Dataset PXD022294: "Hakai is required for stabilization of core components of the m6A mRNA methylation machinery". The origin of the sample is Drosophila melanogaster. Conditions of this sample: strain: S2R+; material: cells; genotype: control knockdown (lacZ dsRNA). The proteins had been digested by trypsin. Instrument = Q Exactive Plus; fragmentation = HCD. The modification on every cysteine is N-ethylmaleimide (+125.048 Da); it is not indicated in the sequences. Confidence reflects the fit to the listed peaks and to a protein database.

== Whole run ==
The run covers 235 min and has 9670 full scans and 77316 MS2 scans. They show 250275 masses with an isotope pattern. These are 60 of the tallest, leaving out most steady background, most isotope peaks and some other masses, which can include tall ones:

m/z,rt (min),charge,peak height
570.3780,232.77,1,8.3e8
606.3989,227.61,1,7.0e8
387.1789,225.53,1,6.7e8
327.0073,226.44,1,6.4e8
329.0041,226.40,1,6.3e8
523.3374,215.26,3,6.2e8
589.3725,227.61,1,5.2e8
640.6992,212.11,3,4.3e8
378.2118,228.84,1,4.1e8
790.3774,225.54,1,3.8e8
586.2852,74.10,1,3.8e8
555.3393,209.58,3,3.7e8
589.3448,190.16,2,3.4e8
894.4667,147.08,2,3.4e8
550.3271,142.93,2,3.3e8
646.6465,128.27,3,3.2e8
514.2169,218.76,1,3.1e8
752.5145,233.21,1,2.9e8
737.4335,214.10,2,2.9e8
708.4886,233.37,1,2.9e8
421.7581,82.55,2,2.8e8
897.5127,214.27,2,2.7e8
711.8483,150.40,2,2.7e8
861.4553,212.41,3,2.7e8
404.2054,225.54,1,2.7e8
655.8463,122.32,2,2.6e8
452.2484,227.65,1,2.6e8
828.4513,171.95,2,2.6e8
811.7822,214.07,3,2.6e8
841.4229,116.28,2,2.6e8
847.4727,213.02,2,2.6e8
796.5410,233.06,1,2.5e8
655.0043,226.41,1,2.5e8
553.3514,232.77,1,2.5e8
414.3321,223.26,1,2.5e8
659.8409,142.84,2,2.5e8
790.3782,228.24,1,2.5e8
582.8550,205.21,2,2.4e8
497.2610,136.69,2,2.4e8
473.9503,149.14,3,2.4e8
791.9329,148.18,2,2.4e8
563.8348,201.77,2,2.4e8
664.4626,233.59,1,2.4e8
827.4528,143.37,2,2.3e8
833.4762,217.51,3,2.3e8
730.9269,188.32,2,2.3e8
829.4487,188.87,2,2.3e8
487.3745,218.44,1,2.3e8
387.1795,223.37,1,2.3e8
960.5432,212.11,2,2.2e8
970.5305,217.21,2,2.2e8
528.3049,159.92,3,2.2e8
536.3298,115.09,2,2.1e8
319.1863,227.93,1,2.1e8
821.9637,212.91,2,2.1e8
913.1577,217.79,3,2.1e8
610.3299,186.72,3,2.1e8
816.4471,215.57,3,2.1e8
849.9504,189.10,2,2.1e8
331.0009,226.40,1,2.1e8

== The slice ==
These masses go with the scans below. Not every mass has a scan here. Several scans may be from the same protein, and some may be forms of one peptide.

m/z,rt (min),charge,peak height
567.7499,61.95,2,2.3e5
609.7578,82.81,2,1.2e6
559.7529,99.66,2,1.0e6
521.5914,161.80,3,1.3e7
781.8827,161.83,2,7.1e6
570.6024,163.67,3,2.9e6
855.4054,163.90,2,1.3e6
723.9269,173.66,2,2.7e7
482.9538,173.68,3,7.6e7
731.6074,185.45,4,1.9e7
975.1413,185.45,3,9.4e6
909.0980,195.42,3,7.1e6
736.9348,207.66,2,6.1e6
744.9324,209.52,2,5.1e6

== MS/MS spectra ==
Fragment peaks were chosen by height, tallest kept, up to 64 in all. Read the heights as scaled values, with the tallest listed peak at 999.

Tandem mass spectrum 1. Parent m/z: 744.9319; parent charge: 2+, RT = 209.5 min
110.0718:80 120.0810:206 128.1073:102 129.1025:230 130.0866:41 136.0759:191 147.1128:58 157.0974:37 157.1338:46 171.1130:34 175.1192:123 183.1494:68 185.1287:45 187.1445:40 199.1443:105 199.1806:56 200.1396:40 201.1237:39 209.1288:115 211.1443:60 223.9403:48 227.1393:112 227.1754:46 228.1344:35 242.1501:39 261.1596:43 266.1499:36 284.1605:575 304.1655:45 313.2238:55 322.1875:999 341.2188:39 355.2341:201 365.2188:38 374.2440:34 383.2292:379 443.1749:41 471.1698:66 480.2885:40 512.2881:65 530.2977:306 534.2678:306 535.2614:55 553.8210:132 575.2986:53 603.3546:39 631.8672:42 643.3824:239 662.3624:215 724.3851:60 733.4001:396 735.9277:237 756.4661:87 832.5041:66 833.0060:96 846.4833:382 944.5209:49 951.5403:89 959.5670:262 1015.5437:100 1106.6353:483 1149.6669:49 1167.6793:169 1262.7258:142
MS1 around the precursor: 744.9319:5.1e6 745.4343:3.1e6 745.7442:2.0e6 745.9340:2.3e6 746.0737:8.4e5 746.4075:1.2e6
Match: [Acetyl]-LAGVFLLAKPDFR
Confidence in the match: 80%
Not ruled out: none
Assigned peaks:
175.12 y1
322.19 y2
534.27 y4
662.36 y5
733.40 y6
846.48 y7
959.57 y8
480.29 y8^2+
1106.64 y9
553.82 y9^2+
603.35 y10^2+
1262.73 y11
631.87 y11^2+
227.14 b2
284.16 b3
383.23 b4
530.30 b5
643.38 b6
756.47 b7
1167.68 b11
209.13 b2-H2O
266.15 b3-H2O
365.22 b4-H2O
512.29 b5-H2O
1149.67 b11-H2O
128.11 a1
199.14 a2
355.23 a4
735.93 parent-H2O^2+
129.10 int GV-CO
157.10 int GV
157.13 int LA-CO
185.13 int LA
199.18 int LL-CO
200.14 int AK
227.18 int LL
228.13 int AGV
261.16 int FL
304.17 int GVF
313.22 int LAK
374.24 int FLL
120.08 Imm-F

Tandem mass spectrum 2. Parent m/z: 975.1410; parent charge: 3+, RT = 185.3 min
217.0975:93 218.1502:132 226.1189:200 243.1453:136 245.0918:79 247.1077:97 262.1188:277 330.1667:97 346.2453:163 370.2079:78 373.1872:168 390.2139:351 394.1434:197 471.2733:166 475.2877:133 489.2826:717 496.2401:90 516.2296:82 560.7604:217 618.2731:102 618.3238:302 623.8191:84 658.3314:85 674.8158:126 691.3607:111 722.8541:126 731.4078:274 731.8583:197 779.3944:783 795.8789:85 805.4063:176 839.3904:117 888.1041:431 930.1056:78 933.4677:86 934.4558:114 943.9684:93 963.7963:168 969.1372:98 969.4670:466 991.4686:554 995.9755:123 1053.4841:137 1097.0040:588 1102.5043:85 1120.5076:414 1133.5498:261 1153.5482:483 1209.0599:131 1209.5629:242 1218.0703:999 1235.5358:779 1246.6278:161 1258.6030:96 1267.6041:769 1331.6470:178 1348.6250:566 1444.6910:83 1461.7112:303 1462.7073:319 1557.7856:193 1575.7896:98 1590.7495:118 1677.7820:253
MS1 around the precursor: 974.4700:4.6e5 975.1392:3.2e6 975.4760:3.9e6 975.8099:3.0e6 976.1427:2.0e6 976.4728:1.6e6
Match: FNKVEISDEALSELLDEGENSEEKAK
Confidence in the match: 99%
Not ruled out: none
Assigned peaks:
218.15 y2
346.25 y3
475.29 y4
691.36 y6
805.41 y7
934.46 y8
991.47 y9
496.24 y9^2+
1120.51 y10
560.76 y10^2+
1235.54 y11
618.27 y11^2+
1348.63 y12
674.82 y12^2+
1461.71 y13
1590.75 y14
795.88 y14^2+
1677.78 y15
839.39 y15^2+
995.98 y18^2+
1053.48 y19^2+
1097.00 y20^2+
1153.55 y21^2+
1218.07 y22^2+
1267.60 y23^2+
1331.65 y24^2+
888.10 y24^3+
262.12 b2
390.21 b3
489.28 b4
618.32 b5
731.41 b6
933.47 b8
1133.55 b10
1246.63 b11
623.82 b11^2+
1462.71 b13
731.86 b13^2+
1575.79 b14
1102.50 y10-H2O
1209.06 y22-H2O^2+
1209.56 y22-NH3^2+
1258.60 y23-H2O^2+
245.09 b2-NH3
373.19 b3-NH3
471.27 b4-H2O
658.33 b12-H2O^2+
1444.69 b13-H2O
722.85 b13-H2O^2+
1557.79 b14-H2O
779.39 b14-H2O^2+
969.14 parent-H2O^3+
969.47 parent-NH3^3+
243.15 int NK
330.17 int EIS

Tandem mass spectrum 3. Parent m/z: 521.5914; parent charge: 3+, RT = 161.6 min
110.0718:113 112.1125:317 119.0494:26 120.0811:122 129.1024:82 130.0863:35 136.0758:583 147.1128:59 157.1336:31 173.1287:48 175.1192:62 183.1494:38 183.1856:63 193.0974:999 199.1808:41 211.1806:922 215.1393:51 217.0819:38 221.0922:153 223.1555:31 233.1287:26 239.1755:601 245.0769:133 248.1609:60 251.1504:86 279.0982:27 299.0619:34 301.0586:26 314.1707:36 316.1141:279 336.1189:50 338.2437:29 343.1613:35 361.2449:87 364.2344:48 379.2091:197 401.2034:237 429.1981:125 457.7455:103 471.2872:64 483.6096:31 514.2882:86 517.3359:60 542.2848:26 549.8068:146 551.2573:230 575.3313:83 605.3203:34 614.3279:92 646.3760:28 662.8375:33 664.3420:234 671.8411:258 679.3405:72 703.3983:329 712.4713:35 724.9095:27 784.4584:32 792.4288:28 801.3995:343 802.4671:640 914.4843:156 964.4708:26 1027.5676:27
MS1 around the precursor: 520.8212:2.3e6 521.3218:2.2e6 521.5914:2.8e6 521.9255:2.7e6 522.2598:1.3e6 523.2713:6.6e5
Match: GYDEAIIHLGDFGR
Confidence in the match: 99%
Not ruled out: none
Assigned peaks:
175.12 y1
379.21 y3
551.26 y5
664.34 y6
801.40 y7
401.20 y7^2+
914.48 y8
457.75 y8^2+
1027.57 y9
514.29 y9^2+
549.81 y10^2+
614.33 y11^2+
671.84 y12^2+
221.09 b2
336.12 b3
605.32 y11-H2O^2+
662.84 y12-H2O^2+
193.10 a2
217.08 int DE-CO
223.16 int IH-CO
245.08 int DE
251.15 int IH
279.10 int YD
314.17 int EAI
316.11 int DEA
364.23 int IIH
429.20 int DEAI
110.07 Imm-H
120.08 Imm-F
136.08 Imm-Y

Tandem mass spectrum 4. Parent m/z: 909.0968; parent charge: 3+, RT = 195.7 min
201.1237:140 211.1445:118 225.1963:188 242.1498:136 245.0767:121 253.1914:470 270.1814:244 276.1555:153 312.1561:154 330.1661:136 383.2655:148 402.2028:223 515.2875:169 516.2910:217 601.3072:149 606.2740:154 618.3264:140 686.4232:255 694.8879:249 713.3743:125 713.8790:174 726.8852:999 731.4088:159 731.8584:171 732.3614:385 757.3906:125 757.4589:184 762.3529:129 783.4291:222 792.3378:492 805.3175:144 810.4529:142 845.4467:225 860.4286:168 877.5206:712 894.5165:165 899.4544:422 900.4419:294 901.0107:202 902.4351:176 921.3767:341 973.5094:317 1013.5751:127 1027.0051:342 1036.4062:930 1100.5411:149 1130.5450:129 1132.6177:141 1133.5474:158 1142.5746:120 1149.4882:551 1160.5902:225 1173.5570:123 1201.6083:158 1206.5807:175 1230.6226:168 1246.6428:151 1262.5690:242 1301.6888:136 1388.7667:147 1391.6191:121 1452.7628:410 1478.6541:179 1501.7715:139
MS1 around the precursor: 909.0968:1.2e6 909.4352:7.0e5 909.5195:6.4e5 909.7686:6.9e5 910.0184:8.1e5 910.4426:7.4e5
Match: FNKVEISDEALSELLDEGENSEEK picked at isotope +1
Confidence in the match: 99%
Not ruled out: none
Assigned peaks:
276.16 y2
606.27 y5
792.34 y7
921.38 y8
1036.41 y9
1149.49 y10
1262.57 y11
1391.62 y12
1478.65 y13
618.33 b5
731.41 b6
1133.55 b10
1246.64 b11
731.86 b13^2+
312.16 int EIS-H2O
330.17 int EIS
732.36 b13^2+ 13C

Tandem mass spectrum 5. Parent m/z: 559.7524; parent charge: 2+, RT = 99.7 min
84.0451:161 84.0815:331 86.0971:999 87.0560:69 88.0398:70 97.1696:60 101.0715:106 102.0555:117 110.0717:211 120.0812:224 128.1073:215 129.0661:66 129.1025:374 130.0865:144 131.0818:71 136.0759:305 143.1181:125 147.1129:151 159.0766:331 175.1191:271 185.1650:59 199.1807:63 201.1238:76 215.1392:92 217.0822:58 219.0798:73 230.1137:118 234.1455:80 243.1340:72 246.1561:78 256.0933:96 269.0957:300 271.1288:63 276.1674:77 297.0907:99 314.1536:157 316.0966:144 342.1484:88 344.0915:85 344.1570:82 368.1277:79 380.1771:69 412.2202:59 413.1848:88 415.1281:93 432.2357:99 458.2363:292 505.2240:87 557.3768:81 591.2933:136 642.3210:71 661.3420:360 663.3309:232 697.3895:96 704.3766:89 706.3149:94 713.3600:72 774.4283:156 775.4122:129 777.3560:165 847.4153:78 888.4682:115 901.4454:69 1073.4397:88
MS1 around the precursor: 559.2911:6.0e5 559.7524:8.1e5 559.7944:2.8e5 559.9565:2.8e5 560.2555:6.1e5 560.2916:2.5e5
Match: DCAIANMQK
Confidence in the match: 98%
Not ruled out: none
Assigned peaks:
147.11 y1
591.29 y5
704.38 y6
775.41 y7
344.09 b2
415.13 b3
129.10 y1-H2O
130.09 y1-NH3
88.04 a1
316.10 a2
413.18 int CAI
84.05 Imm-Q-NH3
84.08 Imm-K-NH3
86.10 Imm-L/I
87.06 Imm-N
101.07 Imm-Q
Probable second peptide in the scan: TGANLTQWAR (2+, m/z 559.29): b2 159.08, y1 175.12, b3 230.11, y2 246.16, b4 344.16, y3 432.24, y5 661.34, y6 774.43, y7 888.47

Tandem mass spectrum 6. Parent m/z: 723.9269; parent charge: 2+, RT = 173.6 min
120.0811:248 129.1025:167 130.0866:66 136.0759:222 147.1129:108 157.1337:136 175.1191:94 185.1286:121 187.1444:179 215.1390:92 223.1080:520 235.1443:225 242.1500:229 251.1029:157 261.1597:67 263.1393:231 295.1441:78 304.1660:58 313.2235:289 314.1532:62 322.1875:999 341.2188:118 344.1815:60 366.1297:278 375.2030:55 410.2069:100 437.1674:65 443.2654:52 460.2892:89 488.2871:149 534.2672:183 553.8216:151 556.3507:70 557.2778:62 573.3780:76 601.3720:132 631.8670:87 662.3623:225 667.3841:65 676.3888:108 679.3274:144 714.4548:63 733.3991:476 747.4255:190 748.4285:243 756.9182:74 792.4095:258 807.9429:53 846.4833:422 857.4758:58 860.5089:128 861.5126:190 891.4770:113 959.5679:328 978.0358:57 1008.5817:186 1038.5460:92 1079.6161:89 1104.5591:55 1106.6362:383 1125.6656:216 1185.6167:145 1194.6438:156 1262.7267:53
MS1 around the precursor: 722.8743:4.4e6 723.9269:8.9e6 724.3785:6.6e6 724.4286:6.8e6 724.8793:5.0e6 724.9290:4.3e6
Match: LAGVFLLAKPDFR
Confidence in the match: 99%
Not ruled out: none
Assigned peaks:
175.12 y1
322.19 y2
534.27 y4
662.36 y5
733.40 y6
846.48 y7
959.57 y8
1106.64 y9
553.82 y9^2+
1262.73 y11
631.87 y11^2+
667.38 y12^2+
185.13 b2
242.15 b3
341.22 b4
488.29 b5
601.37 b6
714.45 b7
1125.67 b11
157.13 a2
313.22 a4
460.29 a5
573.38 a6
261.16 int FL
304.17 int GVF
375.20 int AGVF
120.08 Imm-F

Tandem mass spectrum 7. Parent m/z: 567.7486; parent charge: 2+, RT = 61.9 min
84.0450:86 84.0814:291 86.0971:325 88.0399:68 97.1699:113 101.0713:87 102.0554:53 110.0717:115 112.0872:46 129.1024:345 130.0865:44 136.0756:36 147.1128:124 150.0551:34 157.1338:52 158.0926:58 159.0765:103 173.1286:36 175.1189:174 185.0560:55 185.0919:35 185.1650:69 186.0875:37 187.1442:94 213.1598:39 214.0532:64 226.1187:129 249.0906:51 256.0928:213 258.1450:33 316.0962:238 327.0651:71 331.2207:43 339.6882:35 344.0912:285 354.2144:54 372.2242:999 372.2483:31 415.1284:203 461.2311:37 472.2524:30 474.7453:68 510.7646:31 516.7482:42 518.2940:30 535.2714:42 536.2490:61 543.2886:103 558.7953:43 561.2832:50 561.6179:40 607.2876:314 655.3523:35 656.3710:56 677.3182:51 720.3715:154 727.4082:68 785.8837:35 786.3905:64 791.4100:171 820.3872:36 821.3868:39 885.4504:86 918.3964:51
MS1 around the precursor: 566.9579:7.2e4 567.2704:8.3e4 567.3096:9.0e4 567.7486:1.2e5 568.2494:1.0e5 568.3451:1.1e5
Against scan 5, the neutral mass is about 15.99 Da heavier. Shared peaks include that scan's b2, b3 and y1. Shifted by that mass: that scan's y5 to 607.29, y6 to 720.37, y7 to 791.41.
Match: DCAIANM[Oxidation]QK
Confidence in the match: 99%
Not ruled out: none
Assigned peaks:
147.11 y1
536.25 y4
607.29 y5
720.37 y6
791.41 y7
344.09 b2
415.13 b3
129.10 y1-H2O
130.09 y1-NH3
258.15 y2-NH3
472.25 y4-CH4SO
543.29 y5-CH4SO
656.37 y6-CH4SO
727.41 y7-CH4SO
88.04 a1
316.10 a2
84.05 Imm-Q-NH3
84.08 Imm-K-NH3
86.10 Imm-L/I
101.07 Imm-Q

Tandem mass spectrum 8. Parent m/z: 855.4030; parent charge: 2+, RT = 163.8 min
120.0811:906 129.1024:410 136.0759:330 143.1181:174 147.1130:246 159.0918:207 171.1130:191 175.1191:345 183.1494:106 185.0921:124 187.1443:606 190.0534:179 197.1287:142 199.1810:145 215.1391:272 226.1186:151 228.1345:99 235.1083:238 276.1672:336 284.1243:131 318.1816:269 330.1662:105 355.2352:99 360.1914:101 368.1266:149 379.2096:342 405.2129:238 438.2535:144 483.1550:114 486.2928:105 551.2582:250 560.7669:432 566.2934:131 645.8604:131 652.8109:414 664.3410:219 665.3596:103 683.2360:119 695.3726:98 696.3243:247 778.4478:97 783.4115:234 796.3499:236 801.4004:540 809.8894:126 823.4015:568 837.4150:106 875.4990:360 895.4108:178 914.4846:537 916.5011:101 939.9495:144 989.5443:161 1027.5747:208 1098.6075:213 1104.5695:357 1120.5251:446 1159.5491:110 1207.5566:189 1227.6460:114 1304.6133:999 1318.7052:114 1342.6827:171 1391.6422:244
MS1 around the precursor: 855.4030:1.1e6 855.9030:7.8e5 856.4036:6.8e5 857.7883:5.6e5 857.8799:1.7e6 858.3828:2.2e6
Against scan 3, the neutral mass is about 147.04 Da heavier. Shared peaks include that scan's y1, y3, y5, y6, y7, y8 and y9. Shifted by that mass: scan 3's b2 to 368.13 (b3 here), b3 to 483.16 (b4 here).
Match: M[Oxidation]GYDEAIIHLGDFGR
Confidence in the match: 99%
Not ruled out: none
Assigned peaks:
175.12 y1
379.21 y3
551.26 y5
664.34 y6
801.40 y7
914.48 y8
1027.57 y9
1098.61 y10
1227.65 y11
1342.68 y12
368.13 b3
483.16 b4
683.24 b6
1159.55 b10
823.40 parent-CH4SO^2+
120.08 Imm-F
136.08 Imm-Y
Probable second peptide in the scan: GLFSPSPQVFEEDTR (2+, m/z 854.91): b2 171.11, y2 276.17, b3 318.18, b4 405.21, y6 796.35, y7 895.41, y9 1120.53, y10 1207.56, y11 1304.61, y12 1391.64

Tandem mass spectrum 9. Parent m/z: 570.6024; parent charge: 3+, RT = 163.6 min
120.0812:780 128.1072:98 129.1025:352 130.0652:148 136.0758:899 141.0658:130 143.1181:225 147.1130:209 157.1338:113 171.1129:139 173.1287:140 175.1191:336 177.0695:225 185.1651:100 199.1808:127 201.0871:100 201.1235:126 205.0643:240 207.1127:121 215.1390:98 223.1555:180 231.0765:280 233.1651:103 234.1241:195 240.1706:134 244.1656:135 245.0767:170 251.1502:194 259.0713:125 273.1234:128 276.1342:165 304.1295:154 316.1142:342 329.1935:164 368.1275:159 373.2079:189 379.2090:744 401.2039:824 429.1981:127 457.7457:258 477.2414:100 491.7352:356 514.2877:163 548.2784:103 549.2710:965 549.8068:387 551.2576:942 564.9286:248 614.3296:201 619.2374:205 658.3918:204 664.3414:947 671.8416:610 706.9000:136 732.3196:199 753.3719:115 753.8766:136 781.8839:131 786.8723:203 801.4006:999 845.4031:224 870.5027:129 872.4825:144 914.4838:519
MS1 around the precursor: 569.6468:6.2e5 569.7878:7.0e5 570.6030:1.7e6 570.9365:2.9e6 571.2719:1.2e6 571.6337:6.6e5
The same neutral mass as scan 8, in a different charge state and at about the same time. Recurring here: scan 8's b3, y1, y3, y5, y6, y7 and y8.
Match: M[Oxidation]GYDEAIIHLGDFGR
Confidence in the match: 99%
Not ruled out: none
Assigned peaks:
175.12 y1
379.21 y3
551.26 y5
276.13 y5^2+
664.34 y6
801.40 y7
401.20 y7^2+
914.48 y8
457.75 y8^2+
514.29 y9^2+
549.81 y10^2+
614.33 y11^2+
671.84 y12^2+
753.37 y13^2+
781.88 y14^2+
205.06 b2
368.13 b3
141.07 b2-CH4SO
304.13 b3-CH4SO
619.24 b6-CH4SO
732.32 b7-CH4SO
845.40 b8-CH4SO
177.07 a2
549.27 parent-CH4SO^3+
564.93 parent-NH3^3+
143.12 int LG-CO
171.11 int LG
201.09 int EA
223.16 int IH-CO
245.08 int DE
251.15 int IH
316.11 int DEA
429.20 int DEAI
120.08 Imm-F
136.08 Imm-Y
753.88 y13^2+ 13C

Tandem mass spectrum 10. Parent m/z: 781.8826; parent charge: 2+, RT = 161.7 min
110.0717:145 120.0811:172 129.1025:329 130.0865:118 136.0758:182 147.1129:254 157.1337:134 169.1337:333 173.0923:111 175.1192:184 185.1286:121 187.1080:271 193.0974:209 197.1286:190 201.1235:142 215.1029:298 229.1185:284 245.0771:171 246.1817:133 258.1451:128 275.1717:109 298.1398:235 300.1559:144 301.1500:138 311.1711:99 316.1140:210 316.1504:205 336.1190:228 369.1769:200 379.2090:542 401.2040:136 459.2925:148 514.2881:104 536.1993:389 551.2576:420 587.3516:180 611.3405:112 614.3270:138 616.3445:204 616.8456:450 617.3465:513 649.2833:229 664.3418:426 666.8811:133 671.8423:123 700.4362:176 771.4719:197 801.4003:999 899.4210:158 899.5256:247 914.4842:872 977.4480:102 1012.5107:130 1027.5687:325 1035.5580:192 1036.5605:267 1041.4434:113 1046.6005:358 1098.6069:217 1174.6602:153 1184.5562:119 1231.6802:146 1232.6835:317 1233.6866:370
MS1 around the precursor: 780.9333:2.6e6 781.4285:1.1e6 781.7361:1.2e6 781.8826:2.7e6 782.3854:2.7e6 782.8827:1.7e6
Same neutral mass as scan 3, at another charge and at about the same time. Recurring here: that scan's y6, y7, y7^2+, y8, y9, y9^2+, y11^2+ and y12^2+.
Match: GYDEAIIHLGDFGR
Confidence in the match: 99%
Not ruled out: none
Assigned peaks:
175.12 y1
379.21 y3
551.26 y5
664.34 y6
801.40 y7
401.20 y7^2+
914.48 y8
1027.57 y9
514.29 y9^2+
1098.61 y10
614.33 y11^2+
671.84 y12^2+
336.12 b3
536.20 b5
649.28 b6
899.42 b8
1012.51 b9
1184.56 b11
193.10 a2
157.13 int AI-CO
185.13 int AI
245.08 int DE
316.11 int DEA
110.07 Imm-H
120.08 Imm-F
136.08 Imm-Y

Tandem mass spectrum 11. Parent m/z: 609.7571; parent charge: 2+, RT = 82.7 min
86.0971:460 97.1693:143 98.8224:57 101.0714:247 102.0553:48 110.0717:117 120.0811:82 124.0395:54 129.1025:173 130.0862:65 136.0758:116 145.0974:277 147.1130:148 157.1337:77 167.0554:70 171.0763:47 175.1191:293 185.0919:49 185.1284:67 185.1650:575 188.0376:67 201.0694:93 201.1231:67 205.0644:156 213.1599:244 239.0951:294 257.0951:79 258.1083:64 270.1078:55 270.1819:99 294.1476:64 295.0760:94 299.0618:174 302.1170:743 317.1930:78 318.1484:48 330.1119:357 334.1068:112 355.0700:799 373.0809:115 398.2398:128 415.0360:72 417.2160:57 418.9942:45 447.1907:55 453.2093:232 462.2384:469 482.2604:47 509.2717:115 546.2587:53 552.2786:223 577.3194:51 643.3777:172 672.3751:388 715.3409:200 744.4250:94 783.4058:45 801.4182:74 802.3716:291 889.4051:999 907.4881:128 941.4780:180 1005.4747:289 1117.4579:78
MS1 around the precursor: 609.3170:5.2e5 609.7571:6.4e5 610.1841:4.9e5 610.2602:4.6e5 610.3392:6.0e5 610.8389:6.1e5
Match: TCSSYVYDR
Confidence in the match: 99%
Not ruled out: none
Assigned peaks:
175.12 y1
453.21 y3
552.28 y4
715.34 y5
802.37 y6
889.41 y7
1117.46 y8
330.11 b2
302.12 a2
136.08 Imm-Y
Probable second peptide in the scan: VLGM[Oxidation]EPLPAM[Oxidation]K (2+, m/z 609.32): y1 147.11, b2 213.16, b3 270.18, y2 294.15, b4 417.22, y4 462.24, b5 546.26, y6 672.38, y7 801.42, y9 1005.47

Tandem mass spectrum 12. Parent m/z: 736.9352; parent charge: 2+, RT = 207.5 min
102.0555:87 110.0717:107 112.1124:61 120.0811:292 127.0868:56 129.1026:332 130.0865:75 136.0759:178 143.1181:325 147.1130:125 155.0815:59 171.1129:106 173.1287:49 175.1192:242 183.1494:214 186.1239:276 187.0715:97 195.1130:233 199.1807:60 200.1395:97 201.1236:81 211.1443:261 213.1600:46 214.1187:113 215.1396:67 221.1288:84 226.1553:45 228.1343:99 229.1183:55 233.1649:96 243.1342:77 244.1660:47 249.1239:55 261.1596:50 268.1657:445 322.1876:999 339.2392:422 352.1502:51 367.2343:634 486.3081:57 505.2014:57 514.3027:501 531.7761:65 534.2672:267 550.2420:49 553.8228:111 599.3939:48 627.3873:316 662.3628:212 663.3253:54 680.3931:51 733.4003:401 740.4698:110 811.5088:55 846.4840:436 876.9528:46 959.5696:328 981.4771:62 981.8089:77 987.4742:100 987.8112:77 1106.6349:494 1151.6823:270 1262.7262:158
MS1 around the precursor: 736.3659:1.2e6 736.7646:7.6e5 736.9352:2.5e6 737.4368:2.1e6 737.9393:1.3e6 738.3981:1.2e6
Relative to scan 6, this peptide measures about 26.02 Da heavier. Recurring here: scan 6's y4, y5, y6, y7, y8, y9, y9^2+ and y11. Moved by the same mass: scan 6's b2 to 211.14, b3 to 268.17, b4 to 367.23, b5 to 514.30, b6 to 627.39.
Match: [Delta:H(2)C(2)]-LAGVFLLAKPDFR
Confidence in the match: 80%
Not ruled out: none
Assigned peaks:
175.12 y1
322.19 y2
534.27 y4
662.36 y5
733.40 y6
846.48 y7
959.57 y8
1106.63 y9
553.82 y9^2+
1262.73 y11
211.14 b2
268.17 b3
367.23 b4
514.30 b5
627.39 b6
740.47 b7
811.51 b8
1151.68 b11
112.11 a1
183.15 a2
339.24 a4
486.31 a5
599.39 a6
200.14 int AK
226.16 int KP
228.13 int AGV
233.16 int FL-CO
261.16 int FL
120.08 Imm-F

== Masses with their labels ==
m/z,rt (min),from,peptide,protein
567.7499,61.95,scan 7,DCAIANM[Oxidation]QK,Orct2
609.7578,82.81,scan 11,TCSSYVYDR,Orct2 (or a close relative)
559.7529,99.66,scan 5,DCAIANMQK,Orct2
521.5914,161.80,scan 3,GYDEAIIHLGDFGR,Orct2
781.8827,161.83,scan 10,GYDEAIIHLGDFGR,Orct2
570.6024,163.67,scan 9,M[Oxidation]GYDEAIIHLGDFGR,Orct2
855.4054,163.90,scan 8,M[Oxidation]GYDEAIIHLGDFGR,Orct2
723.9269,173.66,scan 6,LAGVFLLAKPDFR,Orct2 (or a close relative)
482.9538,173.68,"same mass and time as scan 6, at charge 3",LAGVFLLAKPDFR,Orct2 (or a close relative)
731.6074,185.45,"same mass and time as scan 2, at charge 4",FNKVEISDEALSELLDEGENSEEKAK,Orct2
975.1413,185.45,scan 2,FNKVEISDEALSELLDEGENSEEKAK,Orct2
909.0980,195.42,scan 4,FNKVEISDEALSELLDEGENSEEK picked at isotope +1,Orct2
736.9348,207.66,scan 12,[Delta:H(2)C(2)]-LAGVFLLAKPDFR (uncertain),"Orct2 (or a close relative), if the peptide is right"
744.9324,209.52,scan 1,[Acetyl]-LAGVFLLAKPDFR (uncertain),"Orct2 (or a close relative), if the peptide is right"

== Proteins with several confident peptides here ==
- Scans 2, 3, 4, 5, 6, 7, 8, 9, 10 and 11: 7 peptides of Organic cation transporter-like protein (Orct2, Q95R48). These scans cover residues 1-15, 36-48, 101-109, 278-286 and 290-315 of its 567 residues. 2 of the peptides could also come from a close relative. Scans 1 and 12 may belong here too.